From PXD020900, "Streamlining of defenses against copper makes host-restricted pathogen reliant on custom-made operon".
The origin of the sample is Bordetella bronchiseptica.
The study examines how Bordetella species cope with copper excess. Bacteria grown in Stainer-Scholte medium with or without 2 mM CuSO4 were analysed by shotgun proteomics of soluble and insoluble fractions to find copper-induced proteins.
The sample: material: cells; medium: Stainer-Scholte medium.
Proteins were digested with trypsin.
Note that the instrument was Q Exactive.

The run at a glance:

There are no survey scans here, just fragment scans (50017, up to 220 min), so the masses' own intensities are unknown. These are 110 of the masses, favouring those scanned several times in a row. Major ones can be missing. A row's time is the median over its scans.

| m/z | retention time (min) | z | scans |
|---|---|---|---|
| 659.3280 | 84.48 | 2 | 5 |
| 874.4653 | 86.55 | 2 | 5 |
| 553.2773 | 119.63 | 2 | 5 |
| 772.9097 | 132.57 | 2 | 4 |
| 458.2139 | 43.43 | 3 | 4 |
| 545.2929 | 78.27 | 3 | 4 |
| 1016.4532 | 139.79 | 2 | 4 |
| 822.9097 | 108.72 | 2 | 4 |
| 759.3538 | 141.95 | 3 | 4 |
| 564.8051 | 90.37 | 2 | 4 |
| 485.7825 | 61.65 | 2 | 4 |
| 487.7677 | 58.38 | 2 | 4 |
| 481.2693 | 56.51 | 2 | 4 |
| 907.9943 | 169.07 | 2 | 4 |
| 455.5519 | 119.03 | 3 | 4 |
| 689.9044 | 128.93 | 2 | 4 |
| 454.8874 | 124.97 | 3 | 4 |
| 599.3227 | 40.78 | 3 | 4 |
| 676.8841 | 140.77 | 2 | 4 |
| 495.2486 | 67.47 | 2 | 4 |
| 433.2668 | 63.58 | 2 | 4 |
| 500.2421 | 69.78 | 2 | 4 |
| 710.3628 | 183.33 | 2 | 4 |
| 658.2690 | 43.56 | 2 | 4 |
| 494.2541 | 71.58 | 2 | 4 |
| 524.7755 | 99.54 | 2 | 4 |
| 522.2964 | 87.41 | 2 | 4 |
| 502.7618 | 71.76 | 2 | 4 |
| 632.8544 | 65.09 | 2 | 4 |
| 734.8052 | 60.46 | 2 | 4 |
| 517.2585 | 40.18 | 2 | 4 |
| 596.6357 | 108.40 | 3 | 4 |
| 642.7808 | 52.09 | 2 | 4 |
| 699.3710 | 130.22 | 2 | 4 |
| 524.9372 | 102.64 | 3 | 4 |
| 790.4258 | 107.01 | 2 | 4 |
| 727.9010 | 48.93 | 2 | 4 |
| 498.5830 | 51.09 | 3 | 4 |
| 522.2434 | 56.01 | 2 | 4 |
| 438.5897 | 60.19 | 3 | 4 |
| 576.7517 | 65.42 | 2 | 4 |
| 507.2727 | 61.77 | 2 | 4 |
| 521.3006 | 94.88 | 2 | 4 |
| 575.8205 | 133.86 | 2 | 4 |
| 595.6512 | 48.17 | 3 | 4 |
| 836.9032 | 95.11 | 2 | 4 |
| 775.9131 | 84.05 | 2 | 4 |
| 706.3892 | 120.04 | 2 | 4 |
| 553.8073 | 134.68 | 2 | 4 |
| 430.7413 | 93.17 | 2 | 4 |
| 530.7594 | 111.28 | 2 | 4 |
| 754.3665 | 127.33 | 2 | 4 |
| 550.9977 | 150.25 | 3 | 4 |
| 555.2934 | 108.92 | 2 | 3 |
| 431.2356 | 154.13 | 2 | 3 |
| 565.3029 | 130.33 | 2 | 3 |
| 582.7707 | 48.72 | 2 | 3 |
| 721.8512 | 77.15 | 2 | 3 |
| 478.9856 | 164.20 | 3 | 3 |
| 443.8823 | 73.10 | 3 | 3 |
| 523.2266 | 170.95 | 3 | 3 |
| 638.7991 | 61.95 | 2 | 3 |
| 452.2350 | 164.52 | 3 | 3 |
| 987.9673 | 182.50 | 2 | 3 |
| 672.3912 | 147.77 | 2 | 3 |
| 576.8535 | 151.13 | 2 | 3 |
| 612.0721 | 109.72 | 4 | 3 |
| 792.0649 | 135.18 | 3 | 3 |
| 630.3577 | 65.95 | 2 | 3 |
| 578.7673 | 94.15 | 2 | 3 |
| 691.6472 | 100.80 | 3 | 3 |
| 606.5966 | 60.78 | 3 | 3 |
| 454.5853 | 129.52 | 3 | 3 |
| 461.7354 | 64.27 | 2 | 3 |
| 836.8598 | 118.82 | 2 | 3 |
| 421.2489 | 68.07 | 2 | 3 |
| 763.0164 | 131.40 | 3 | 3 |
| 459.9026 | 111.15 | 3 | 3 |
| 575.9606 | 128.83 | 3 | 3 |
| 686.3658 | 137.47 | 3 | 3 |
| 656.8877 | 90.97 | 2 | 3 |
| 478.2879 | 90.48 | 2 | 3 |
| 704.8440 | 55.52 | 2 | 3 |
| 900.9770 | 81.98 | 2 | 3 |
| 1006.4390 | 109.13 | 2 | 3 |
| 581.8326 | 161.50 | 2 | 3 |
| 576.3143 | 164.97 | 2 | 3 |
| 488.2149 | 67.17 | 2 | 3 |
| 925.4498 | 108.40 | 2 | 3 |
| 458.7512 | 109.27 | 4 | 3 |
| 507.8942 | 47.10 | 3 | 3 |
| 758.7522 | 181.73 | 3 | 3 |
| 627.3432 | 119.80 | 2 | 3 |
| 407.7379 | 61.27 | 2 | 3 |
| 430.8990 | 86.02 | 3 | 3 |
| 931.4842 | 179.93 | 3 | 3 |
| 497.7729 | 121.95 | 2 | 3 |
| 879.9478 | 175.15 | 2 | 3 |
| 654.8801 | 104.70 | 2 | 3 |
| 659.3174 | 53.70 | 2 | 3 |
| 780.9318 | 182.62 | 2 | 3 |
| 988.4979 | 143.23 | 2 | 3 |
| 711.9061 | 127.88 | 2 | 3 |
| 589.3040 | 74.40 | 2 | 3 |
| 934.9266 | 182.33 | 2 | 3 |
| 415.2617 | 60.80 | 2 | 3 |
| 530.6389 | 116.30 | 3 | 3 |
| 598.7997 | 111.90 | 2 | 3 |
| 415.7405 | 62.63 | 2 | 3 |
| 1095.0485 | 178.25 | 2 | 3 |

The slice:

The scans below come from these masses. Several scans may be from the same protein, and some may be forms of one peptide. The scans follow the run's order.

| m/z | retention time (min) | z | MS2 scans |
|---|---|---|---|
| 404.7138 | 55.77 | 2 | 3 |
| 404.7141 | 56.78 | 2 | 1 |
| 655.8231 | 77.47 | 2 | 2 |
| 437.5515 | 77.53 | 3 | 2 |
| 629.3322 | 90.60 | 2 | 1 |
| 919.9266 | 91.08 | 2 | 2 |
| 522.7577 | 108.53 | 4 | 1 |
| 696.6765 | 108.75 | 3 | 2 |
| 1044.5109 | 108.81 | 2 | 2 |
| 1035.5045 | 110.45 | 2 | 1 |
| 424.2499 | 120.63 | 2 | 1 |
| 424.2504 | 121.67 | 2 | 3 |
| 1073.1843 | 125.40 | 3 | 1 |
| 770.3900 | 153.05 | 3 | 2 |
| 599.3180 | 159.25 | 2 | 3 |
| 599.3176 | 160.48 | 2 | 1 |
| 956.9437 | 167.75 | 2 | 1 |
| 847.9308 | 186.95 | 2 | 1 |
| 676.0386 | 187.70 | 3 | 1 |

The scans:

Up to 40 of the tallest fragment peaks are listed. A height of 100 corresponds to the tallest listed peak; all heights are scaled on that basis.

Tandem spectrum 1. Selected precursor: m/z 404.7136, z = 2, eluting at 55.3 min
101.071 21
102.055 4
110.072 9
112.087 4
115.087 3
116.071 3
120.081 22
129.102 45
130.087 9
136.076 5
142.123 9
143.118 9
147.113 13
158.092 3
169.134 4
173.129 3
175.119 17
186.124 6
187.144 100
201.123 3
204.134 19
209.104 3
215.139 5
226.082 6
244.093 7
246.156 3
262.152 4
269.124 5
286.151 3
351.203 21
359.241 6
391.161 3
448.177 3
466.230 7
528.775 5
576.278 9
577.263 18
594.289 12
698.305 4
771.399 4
Peak identities:
147.113: y1 +K
204.134: y2 +G
351.203: y3 +F
466.230: y4 +D
594.289: y5 +Q
215.139: b2 +TI
129.102: y1-H2O
130.087: y1-NH3
186.124: y2-H2O
576.278: y5-H2O
577.263: y5-NH3
187.144: a2
244.093: int(QD)
391.161: int(QDF)
101.071: imm Q
120.081: imm F
Sequences that fit:
1) TIQDFGK (firm)
From: NAD(P)H-binding protein, PF13460 family (L490_4995, A0ABR4RFM6)

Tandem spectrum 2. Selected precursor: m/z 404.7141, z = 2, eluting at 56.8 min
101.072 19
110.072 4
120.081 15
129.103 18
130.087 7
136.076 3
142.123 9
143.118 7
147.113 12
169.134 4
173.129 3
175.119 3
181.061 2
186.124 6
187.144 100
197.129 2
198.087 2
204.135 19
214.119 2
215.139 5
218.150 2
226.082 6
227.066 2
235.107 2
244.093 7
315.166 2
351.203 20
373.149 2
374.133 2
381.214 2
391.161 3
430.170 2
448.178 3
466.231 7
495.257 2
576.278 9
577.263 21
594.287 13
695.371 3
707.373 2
The same precursor as scan 1, but 2 min later. The peaks in common include that scan's b2, y1, y2, y3, y4 and y5.
Peak identities:
147.113: y1 +K
204.135: y2 +G
351.203: y3 +F
466.231: y4 +D
594.287: y5 +Q
707.373: y6 +I
215.139: b2 +TI
129.103: y1-H2O
130.087: y1-NH3
186.124: y2-H2O
576.278: y5-H2O
577.263: y5-NH3
197.129: b2-H2O
187.144: a2
244.093: int(QD)
391.161: int(QDF)
101.072: imm Q
120.081: imm F
Sequences that fit:
1) TIQDFGK (firm)
From: NAD(P)H-binding protein, PF13460 family (L490_4995, A0ABR4RFM6)

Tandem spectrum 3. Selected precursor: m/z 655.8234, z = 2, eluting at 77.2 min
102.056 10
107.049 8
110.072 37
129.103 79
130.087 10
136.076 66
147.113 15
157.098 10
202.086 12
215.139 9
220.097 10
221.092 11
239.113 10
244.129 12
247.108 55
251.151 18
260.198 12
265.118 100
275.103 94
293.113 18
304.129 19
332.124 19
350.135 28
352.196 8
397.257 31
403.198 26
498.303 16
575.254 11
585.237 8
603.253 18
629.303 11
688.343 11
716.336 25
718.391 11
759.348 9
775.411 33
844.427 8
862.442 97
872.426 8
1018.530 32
Peak identities:
147.113: y1 +K
260.198: y2 +L
397.257: y3 +H
498.303: y4 +T
718.391: y6 +GY
775.411: y7 +G
862.442: y8 +S
1018.530: y10 +GV
293.113: b2 +EY
350.135: b3 +G
129.103: y1-H2O
130.087: y1-NH3
844.427: y8-H2O
275.103: b2-H2O
332.124: b3-H2O
102.056: a1
265.118: a2
157.098: int(GV)
221.092: int(YG)
239.113: int(TH)
244.129: int(GVS)
251.151: int(HL)
352.196: int(THL)
110.072: imm H
136.076: imm Y
Sequences that fit:
1) EYGVSGGYTHLK (firm)
From: NAD(P)H-binding protein, PF13460 family (L490_4995, A0ABR4RFM6)

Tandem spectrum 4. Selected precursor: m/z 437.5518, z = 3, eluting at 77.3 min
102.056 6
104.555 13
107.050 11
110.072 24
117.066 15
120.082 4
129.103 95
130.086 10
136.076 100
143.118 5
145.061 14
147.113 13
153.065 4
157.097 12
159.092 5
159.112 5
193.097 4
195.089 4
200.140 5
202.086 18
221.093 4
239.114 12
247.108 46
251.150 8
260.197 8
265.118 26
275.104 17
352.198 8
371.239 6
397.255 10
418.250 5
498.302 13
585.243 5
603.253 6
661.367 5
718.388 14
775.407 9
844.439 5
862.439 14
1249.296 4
Same neutral mass as scan 3, at another charge and at about the same time. Shared peaks include that scan's y1, y2, y3, y4, y6, y7 and y8.
Peak identities:
147.113: y1 +K
260.197: y2 +L
397.255: y3 +H
498.302: y4 +T
661.367: y5 +Y
718.388: y6 +G
775.407: y7 +G
862.439: y8 +S
129.103: y1-H2O
130.086: y1-NH3
275.104: b2-H2O
102.056: a1
265.118: a2
117.066: int(SG-CO)
145.061: int(SG)
157.097: int(GV)
193.097: int(YG-CO)
221.093: int(YG)
239.114: int(TH)
251.150: int(HL)
352.198: int(THL)
110.072: imm H
136.076: imm Y
Sequences that fit:
1) EYGVSGGYTHLK (firm)
From: NAD(P)H-binding protein, PF13460 family (L490_4995, A0ABR4RFM6)

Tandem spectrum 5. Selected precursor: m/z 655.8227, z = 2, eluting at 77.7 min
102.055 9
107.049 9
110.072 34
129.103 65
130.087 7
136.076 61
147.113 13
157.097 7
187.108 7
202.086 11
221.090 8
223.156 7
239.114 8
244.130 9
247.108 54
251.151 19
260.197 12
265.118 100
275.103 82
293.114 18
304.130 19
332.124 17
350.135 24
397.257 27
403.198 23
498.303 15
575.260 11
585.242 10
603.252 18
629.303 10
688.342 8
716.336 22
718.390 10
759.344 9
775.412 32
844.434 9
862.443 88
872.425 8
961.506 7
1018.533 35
Same precursor as scan 3. The peaks in common include that scan's y1, y2, y3, y4, y6, y7, y8 and y10.
Peak identities:
147.113: y1 +K
260.197: y2 +L
397.257: y3 +H
498.303: y4 +T
718.390: y6 +GY
775.412: y7 +G
862.443: y8 +S
961.506: y9 +V
1018.533: y10 +G
293.114: b2 +EY
350.135: b3 +G
129.103: y1-H2O
130.087: y1-NH3
844.434: y8-H2O
275.103: b2-H2O
332.124: b3-H2O
102.055: a1
265.118: a2
157.097: int(GV)
187.108: int(VS)
221.090: int(YG)
223.156: int(HL-CO)
239.114: int(TH)
244.130: int(GVS)
251.151: int(HL)
110.072: imm H
136.076: imm Y
Sequences that fit:
1) EYGVSGGYTHLK (firm)
From: NAD(P)H-binding protein, PF13460 family (L490_4995, A0ABR4RFM6)

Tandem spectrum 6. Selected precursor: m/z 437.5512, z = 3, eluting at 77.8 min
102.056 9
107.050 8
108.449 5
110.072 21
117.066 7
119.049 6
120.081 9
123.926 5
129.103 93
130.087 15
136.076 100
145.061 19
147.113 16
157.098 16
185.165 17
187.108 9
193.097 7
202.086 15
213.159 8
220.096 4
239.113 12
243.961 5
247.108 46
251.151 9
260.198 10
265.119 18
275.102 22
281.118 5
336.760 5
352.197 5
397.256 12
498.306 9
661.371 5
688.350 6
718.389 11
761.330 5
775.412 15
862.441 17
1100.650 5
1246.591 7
The same neutral mass as scan 3, in a different charge state. Recurring here: scan 3's y1, y2, y3, y4, y6, y7 and y8.
Peak identities:
147.113: y1 +K
260.198: y2 +L
397.256: y3 +H
498.306: y4 +T
661.371: y5 +Y
718.389: y6 +G
775.412: y7 +G
862.441: y8 +S
129.103: y1-H2O
130.087: y1-NH3
275.102: b2-H2O
102.056: a1
265.119: a2
117.066: int(SG-CO)
145.061: int(SG)
157.098: int(GV)
187.108: int(VS)
239.113: int(TH)
251.151: int(HL)
352.197: int(THL)
110.072: imm H
136.076: imm Y
Sequences that fit:
1) EYGVSGGYTHLK (firm)
From: NAD(P)H-binding protein, PF13460 family (L490_4995, A0ABR4RFM6)

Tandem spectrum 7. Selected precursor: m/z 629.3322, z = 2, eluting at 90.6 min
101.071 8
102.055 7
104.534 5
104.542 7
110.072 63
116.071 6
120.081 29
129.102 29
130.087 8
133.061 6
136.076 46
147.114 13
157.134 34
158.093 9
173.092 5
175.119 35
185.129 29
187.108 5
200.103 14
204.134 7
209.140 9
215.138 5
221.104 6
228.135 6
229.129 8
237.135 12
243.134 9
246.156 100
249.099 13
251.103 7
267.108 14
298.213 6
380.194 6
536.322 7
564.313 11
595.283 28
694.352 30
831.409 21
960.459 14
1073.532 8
Peak identities:
175.119: y1 +R
246.156: y2 +A
595.283: y5 +YAD
694.352: y6 +V
831.409: y7 +H
960.459: y8 +E
1073.532: y9 +I
185.129: b2 +AL
298.213: b3 +I
564.313: b5 +EH
158.093: y1-NH3
229.129: y2-NH3
157.134: a2
536.322: a5
209.140: int(HV-CO)
215.138: int(IE-CO)
237.135: int(HV)
243.134: int(IE)
249.099: int(EH-H2O)
267.108: int(EH)
380.194: int(IEH)
102.055: imm E
110.072: imm H
136.076: imm Y
Sequences that fit:
1) ALIEHVYADAR (firm)
From: Acetyltransferase (GNAT) domain protein (L490_5073, A0ABR4RH09)

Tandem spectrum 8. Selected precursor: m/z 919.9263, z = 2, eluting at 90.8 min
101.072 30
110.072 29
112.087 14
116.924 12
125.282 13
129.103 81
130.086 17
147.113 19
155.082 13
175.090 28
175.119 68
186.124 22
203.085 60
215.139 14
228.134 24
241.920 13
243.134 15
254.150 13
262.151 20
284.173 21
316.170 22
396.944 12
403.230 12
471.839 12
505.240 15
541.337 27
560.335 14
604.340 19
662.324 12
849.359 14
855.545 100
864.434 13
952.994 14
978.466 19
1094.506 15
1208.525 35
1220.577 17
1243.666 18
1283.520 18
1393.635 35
Peak identities: -
Sequences that fit: unidentified

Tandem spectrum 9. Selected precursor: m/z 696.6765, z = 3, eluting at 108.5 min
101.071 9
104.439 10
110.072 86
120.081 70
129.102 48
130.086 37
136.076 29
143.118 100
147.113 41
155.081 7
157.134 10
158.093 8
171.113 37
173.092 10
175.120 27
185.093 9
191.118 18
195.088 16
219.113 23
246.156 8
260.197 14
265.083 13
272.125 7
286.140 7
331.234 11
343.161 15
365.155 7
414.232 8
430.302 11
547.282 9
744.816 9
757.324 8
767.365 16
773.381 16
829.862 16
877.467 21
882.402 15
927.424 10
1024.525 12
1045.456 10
Peak identities:
147.113: y1 +K
260.197: y2 +I
331.234: y3 +A
430.302: y4 +V
877.467: y9
1024.525: y10 +F
171.113: b2 +AV
286.140: b3 +D
343.161: b4 +G
927.424: b10
829.862: b17++
129.102: y1-H2O
130.086: y1-NH3
143.118: a2
195.088: int(GH)
272.125: int(VDG)
110.072: imm H
120.081: imm F
136.076: imm Y
Sequences that fit:
1) AVDGVGHGAYHFSSGTDVAIK (firm)
From: NAD(P)H-binding protein, PF13460 family (L490_4995, A0ABR4RFM6)

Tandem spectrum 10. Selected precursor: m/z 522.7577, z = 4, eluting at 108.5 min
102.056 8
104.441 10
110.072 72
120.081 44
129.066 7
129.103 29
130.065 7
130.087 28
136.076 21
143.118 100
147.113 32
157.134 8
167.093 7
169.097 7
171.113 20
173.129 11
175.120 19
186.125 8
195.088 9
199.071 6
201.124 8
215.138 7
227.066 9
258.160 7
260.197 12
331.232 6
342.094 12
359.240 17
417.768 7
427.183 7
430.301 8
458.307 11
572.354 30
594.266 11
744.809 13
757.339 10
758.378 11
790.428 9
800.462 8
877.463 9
The same neutral mass as scan 9, at another charge and at about the same time. The peaks in common include that scan's b2, y1, y2, y3, y4 and y9.
Peak identities:
147.113: y1 +K
260.197: y2 +I
331.232: y3 +A
430.301: y4 +V
790.428: y8
877.463: y9 +S
171.113: b2 +AV
129.103: y1-H2O
130.087: y1-NH3
143.118: a2
129.066: int(GA)
167.093: int(GH-CO)
195.088: int(GH)
110.072: imm H
120.081: imm F
136.076: imm Y
Sequences that fit:
1) AVDGVGHGAYHFSSGTDVAIK (good)
From: NAD(P)H-binding protein, PF13460 family (L490_4995, A0ABR4RFM6)

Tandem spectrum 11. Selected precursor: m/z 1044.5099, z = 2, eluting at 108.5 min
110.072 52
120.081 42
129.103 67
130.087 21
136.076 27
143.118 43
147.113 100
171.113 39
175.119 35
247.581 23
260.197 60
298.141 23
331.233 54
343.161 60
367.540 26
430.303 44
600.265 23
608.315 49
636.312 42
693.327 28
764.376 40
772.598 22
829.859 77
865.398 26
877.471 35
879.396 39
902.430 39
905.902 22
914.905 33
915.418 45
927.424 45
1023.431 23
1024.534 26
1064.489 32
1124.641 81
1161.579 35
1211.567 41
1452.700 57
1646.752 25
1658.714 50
Same neutral mass as scan 9, at another charge and at about the same time. The peaks in common include scan 9's b10, b17++, y1, y2, y3, y4, y9 and y10.
Peak identities:
147.113: y1 +K
260.197: y2 +I
331.233: y3 +A
430.303: y4 +V
877.471: y9
1024.534: y10 +F
1161.579: y11 +H
1452.700: y14 +GAY
171.113: b2 +AV
343.161: b4 +DG
636.312: b7 +VGH
693.327: b8 +G
764.376: b9 +A
927.424: b10 +Y
1064.489: b11 +H
1211.567: b12 +F
1658.714: b17
829.859: b17++
879.396: b18++ +V
914.905: b19++ +A
129.103: y1-H2O
130.087: y1-NH3
905.902: b19-H2O++
143.118: a2
608.315: a7
110.072: imm H
120.081: imm F
136.076: imm Y
Sequences that fit:
1) AVDGVGHGAYHFSSGTDVAIK (firm)
From: NAD(P)H-binding protein, PF13460 family (L490_4995, A0ABR4RFM6)

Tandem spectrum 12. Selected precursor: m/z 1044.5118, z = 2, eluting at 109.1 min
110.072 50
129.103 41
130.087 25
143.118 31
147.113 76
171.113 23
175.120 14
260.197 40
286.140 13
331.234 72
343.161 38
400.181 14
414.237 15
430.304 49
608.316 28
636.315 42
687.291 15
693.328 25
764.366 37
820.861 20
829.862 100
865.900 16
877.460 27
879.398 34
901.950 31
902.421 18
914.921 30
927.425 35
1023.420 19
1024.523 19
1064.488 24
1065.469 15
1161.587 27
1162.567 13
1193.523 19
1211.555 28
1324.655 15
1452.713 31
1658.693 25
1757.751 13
The same neutral mass as scan 9, in a different charge state. Recurring here: scan 9's b10, b17++, y1, y2, y3, y4, y9 and y10.
Peak identities:
147.113: y1 +K
260.197: y2 +I
331.234: y3 +A
430.304: y4 +V
877.460: y9
1024.523: y10 +F
1161.587: y11 +H
1324.655: y12 +Y
1452.713: y14 +GA
901.950: y18++
171.113: b2 +AV
286.140: b3 +D
343.161: b4 +G
636.315: b7 +VGH
693.328: b8 +G
764.366: b9 +A
927.425: b10 +Y
1064.488: b11 +H
1211.555: b12 +F
1658.693: b17
829.862: b17++
879.398: b18++ +V
914.921: b19++ +A
129.103: y1-H2O
130.087: y1-NH3
820.861: b17-H2O++
143.118: a2
608.316: a7
110.072: imm H
Sequences that fit:
1) AVDGVGHGAYHFSSGTDVAIK (firm)
From: NAD(P)H-binding protein, PF13460 family (L490_4995, A0ABR4RFM6)

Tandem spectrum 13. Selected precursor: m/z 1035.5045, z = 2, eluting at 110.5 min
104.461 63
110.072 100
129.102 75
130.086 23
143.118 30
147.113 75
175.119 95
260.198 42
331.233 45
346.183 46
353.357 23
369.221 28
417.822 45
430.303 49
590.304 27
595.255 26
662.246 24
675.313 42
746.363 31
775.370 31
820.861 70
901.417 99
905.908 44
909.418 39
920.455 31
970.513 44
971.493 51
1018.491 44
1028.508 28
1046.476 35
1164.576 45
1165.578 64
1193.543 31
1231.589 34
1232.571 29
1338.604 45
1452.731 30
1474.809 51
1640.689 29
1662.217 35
Against scan 10, the neutral mass is about 18.01 Da lighter. Recurring here: that scan's y1, y2, y3 and y4.
Peak identities:
147.113: y1 +K
260.198: y2 +I
331.233: y3 +A
430.303: y4 +V
1452.731: y14
675.313: b8
746.363: b9 +A
909.418: b10 +Y
1046.476: b11 +H
1193.543: b12 +F
1640.689: b17
820.861: b17++
905.908: b19++ +VA
129.102: y1-H2O
130.086: y1-NH3
143.118: a2
110.072: imm H
Sequences that fit:
1) AVD(-18.01)GVGHGAYHFSSGTDVAIK (fair)
From: NAD(P)H-binding protein, PF13460 family (L490_4995, A0ABR4RFM6), if the peptide is right

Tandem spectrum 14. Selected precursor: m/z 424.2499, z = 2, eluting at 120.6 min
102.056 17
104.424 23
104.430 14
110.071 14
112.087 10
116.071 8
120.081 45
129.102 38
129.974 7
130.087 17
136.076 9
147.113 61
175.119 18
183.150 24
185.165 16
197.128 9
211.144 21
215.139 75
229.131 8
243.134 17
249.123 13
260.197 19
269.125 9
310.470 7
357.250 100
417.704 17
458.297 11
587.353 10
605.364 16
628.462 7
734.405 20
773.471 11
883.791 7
Peak identities:
147.113: y1 +K
260.197: y2 +L
357.250: y3 +P
458.297: y4 +T
605.364: y5 +F
734.405: y6 +E
243.134: b2 +IE
129.102: y1-H2O
130.087: y1-NH3
587.353: y5-H2O
215.139: a2
183.150: int(PL-CO)
211.144: int(PL)
249.123: int(FT)
102.056: imm E
120.081: imm F
Sequences that fit:
1) IEFTPLK (firm)
From: NAD(P)H-binding protein, PF13460 family (L490_4995, A0ABR4RFM6)

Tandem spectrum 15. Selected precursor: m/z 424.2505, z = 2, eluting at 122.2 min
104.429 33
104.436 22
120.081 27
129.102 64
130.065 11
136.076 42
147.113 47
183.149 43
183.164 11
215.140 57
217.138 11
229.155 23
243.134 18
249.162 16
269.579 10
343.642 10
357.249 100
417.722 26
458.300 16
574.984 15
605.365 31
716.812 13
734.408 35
Same precursor as scan 14, but 2 min later. Recurring here: that scan's b2, y1, y3, y4, y5 and y6.
Peak identities:
147.113: y1 +K
357.249: y3 +PL
458.300: y4 +T
605.365: y5 +F
734.408: y6 +E
243.134: b2 +IE
129.102: y1-H2O
215.140: a2
120.081: imm F
Sequences that fit:
1) IEFTPLK (firm)
From: NAD(P)H-binding protein, PF13460 family (L490_4995, A0ABR4RFM6)

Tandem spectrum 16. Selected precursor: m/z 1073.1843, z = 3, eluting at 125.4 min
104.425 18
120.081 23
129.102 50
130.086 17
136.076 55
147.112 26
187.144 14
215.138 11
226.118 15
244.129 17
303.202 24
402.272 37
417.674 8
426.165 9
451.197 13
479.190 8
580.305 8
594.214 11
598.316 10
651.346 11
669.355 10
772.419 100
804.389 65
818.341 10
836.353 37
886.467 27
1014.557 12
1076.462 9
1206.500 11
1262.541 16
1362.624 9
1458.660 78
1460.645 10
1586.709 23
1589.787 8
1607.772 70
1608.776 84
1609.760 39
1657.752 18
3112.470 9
Peak identities: -
Sequences that fit: none found

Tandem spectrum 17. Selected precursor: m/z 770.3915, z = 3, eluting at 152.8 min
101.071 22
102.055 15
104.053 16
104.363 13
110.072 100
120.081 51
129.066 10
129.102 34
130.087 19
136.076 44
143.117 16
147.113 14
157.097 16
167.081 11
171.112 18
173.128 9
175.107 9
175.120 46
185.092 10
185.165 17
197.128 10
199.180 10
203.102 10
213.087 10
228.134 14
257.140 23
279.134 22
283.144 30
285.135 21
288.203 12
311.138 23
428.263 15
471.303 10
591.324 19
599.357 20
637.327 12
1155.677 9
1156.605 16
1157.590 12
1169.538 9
Peak identities: -
Sequences that fit: no reliable match

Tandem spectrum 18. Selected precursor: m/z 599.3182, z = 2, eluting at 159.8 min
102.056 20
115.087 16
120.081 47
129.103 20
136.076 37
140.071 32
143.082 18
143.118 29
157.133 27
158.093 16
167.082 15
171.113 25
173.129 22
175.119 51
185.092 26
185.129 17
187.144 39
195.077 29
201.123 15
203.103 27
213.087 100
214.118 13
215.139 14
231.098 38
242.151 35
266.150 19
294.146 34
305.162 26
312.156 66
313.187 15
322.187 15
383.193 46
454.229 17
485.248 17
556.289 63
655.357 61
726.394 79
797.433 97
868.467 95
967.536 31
Peak identities:
175.119: y1 +R
322.187: y2 +F
485.248: y3 +Y
556.289: y4 +A
655.357: y5 +V
726.394: y6 +A
797.433: y7 +A
868.467: y8 +A
967.536: y9 +V
231.098: b2 +ET
158.093: y1-NH3
305.162: y2-NH3
213.087: b2-H2O
312.156: b3-H2O
383.193: b4-H2O
454.229: b5-H2O
102.056: a1
203.103: a2
115.087: int(AA-CO)
143.082: int(AA)
143.118: int(VA-CO)
171.113: int(VA)
173.129: int(TV-CO)
201.123: int(TV)
214.118: int(AAA)
242.151: int(VAA)
313.187: int(VAAA)
120.081: imm F
136.076: imm Y
Sequences that fit:
1) ETVAAAVAYFR (firm)
From: NAD(P)H-binding protein, PF13460 family (L490_4995, A0ABR4RFM6)

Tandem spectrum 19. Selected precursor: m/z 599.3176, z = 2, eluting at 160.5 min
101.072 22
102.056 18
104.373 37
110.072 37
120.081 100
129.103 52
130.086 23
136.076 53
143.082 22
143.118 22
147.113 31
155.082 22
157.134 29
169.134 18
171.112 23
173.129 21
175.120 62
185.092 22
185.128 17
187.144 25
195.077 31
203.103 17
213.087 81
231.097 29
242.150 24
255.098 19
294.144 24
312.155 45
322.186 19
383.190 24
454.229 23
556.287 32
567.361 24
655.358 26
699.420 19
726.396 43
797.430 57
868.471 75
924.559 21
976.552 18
Same precursor as scan 18. Recurring here: scan 18's b2, y1, y2, y4, y5, y6, y7 and y8.
Peak identities:
175.120: y1 +R
322.186: y2 +F
556.287: y4 +AY
655.358: y5 +V
726.396: y6 +A
797.430: y7 +A
868.471: y8 +A
231.097: b2 +ET
213.087: b2-H2O
312.155: b3-H2O
383.190: b4-H2O
454.229: b5-H2O
102.056: a1
203.103: a2
143.082: int(AA)
143.118: int(VA-CO)
171.112: int(VA)
242.150: int(VAA)
120.081: imm F
136.076: imm Y
Sequences that fit:
1) ETVAAAVAYFR (firm)
From: NAD(P)H-binding protein, PF13460 family (L490_4995, A0ABR4RFM6)

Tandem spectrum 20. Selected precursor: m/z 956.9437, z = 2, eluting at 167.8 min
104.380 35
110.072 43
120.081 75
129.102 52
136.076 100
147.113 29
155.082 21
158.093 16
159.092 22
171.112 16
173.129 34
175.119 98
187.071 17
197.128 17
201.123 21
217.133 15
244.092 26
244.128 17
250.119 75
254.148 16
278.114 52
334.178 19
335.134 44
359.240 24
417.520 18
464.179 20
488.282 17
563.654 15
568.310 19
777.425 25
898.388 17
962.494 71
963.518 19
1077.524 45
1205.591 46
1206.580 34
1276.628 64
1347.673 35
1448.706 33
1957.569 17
Peak identities: -
Sequences that fit: no peptide assigned
Part of the spectrum fits: NYGETAAQDGQAAFEALR [z=2] - y1 175.119, b2 278.114, b3 335.134, y3 359.240, b4 464.179, y4 488.282, y7 777.425, y11 1205.591, y12 1276.628, y13 1347.673, y14 1448.706

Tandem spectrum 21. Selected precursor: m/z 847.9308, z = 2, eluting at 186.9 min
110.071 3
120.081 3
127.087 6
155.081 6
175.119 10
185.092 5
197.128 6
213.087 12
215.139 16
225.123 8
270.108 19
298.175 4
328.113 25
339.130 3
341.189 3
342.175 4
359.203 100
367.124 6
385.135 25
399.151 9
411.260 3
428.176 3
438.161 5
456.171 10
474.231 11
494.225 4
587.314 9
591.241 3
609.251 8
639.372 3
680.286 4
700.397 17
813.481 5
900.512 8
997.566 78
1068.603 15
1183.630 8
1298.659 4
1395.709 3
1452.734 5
Peak identities:
175.119: y1 +R
359.203: y3 +PS
474.231: y4 +D
587.314: y5 +L
700.397: y6 +L
813.481: y7 +I
900.512: y8 +S
997.566: y9 +P
1068.603: y10 +A
1183.630: y11 +D
1298.659: y12 +D
1395.709: y13 +P
1452.734: y14 +G
341.189: y3-H2O
342.175: y3-NH3
225.123: b2-H2O
494.225: b5-H2O
609.251: b6-H2O
680.286: b7-H2O
215.139: a2
127.087: int(GP-CO)
155.081: int(GP)
185.092: int(PS)
213.087: int(PD)
270.108: int(GPD)
298.175: int(PSI)
328.113: int(PDD)
385.135: int(GPDD)
399.151: int(PDDA)
411.260: int(PSIL)
639.372: int(PSILLD)
Sequences that fit:
1) ELGPDDAPSILLDPSR (firm)
From: NAD(P)H-binding protein, PF13460 family (L490_4995, A0ABR4RFM6)

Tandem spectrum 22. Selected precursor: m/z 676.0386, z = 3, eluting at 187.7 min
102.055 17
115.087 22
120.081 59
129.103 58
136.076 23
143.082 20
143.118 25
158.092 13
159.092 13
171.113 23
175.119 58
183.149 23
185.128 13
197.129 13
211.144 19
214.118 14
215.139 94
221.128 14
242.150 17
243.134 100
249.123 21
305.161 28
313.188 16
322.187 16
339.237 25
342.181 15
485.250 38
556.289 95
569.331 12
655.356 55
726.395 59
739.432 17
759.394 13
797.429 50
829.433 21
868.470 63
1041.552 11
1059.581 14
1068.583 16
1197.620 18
Compared with scan 18, this peptide measures about 828.47 Da heavier. The peaks in common include that scan's y1, y2, y3, y4, y5, y6, y7 and y8. Moved by the same mass: that scan's b2 to 1059.581 (b9 here).
Peak identities:
175.119: y1 +R
322.187: y2 +F
485.250: y3 +Y
556.289: y4 +A
655.356: y5 +V
726.395: y6 +A
797.429: y7 +A
868.470: y8 +A
1068.583: y10 +TV
1197.620: y11 +E
243.134: b2 +IE
1059.581: b9
158.092: y1-NH3
305.161: y2-NH3
1041.552: b9-H2O
215.139: a2
115.087: int(AA-CO)
143.082: int(AA)
143.118: int(VA-CO)
171.113: int(VA)
183.149: int(PL-CO)
211.144: int(PL)
214.118: int(AAA)
221.128: int(FT-CO)
242.150: int(VAA)
249.123: int(FT)
313.188: int(VAAA)
339.237: int(PLK)
569.331: int(PLKET)
102.055: imm E
120.081: imm F
136.076: imm Y
Sequences that fit:
1) IEFTPLKETVAAAVAYFR (firm)
From: NAD(P)H-binding protein, PF13460 family (L490_4995, A0ABR4RFM6)

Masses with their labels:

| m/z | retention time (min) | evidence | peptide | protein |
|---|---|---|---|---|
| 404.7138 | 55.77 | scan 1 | TIQDFGK | NAD(P)H-binding protein, PF13460 family (A0ABR4RFM6) |
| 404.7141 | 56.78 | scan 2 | TIQDFGK | NAD(P)H-binding protein, PF13460 family (A0ABR4RFM6) |
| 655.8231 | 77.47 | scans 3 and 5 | EYGVSGGYTHLK | NAD(P)H-binding protein, PF13460 family (A0ABR4RFM6) |
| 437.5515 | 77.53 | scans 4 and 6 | EYGVSGGYTHLK | NAD(P)H-binding protein, PF13460 family (A0ABR4RFM6) |
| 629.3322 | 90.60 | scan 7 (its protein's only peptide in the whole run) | ALIEHVYADAR | Acetyltransferase (GNAT) domain protein (A0ABR4RH09) (rests on one peptide) |
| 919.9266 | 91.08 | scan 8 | unassigned | - |
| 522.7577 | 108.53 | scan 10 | AVDGVGHGAYHFSSGTDVAIK | NAD(P)H-binding protein, PF13460 family (A0ABR4RFM6) |
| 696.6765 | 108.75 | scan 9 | AVDGVGHGAYHFSSGTDVAIK | NAD(P)H-binding protein, PF13460 family (A0ABR4RFM6) |
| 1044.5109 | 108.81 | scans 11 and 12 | AVDGVGHGAYHFSSGTDVAIK | NAD(P)H-binding protein, PF13460 family (A0ABR4RFM6) |
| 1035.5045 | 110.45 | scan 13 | AVD(-18.01)GVGHGAYHFSSGTDVAIK (uncertain) | NAD(P)H-binding protein, PF13460 family (A0ABR4RFM6), if the peptide is right |
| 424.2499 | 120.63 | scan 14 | IEFTPLK | NAD(P)H-binding protein, PF13460 family (A0ABR4RFM6) |
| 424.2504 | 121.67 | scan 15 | IEFTPLK | NAD(P)H-binding protein, PF13460 family (A0ABR4RFM6) |
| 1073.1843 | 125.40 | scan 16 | unassigned | - |
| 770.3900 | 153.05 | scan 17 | unassigned | - |
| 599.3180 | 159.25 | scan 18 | ETVAAAVAYFR | NAD(P)H-binding protein, PF13460 family (A0ABR4RFM6) |
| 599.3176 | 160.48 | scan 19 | ETVAAAVAYFR | NAD(P)H-binding protein, PF13460 family (A0ABR4RFM6) |
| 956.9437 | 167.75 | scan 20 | unassigned | - |
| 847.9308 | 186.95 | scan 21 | ELGPDDAPSILLDPSR | NAD(P)H-binding protein, PF13460 family (A0ABR4RFM6) |
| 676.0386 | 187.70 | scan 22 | IEFTPLKETVAAAVAYFR | NAD(P)H-binding protein, PF13460 family (A0ABR4RFM6) |

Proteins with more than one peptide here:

- Scans 1, 2, 3, 4, 5, 6, 9, 10, 11, 12, 14, 15, 18, 19, 21 and 22: 7 peptides of NAD(P)H-binding protein, PF13460 family (L490_4995, A0ABR4RFM6). These scans cover residues 214-234 and 256-308 of its 313 residues. Scan 13 may belong here too.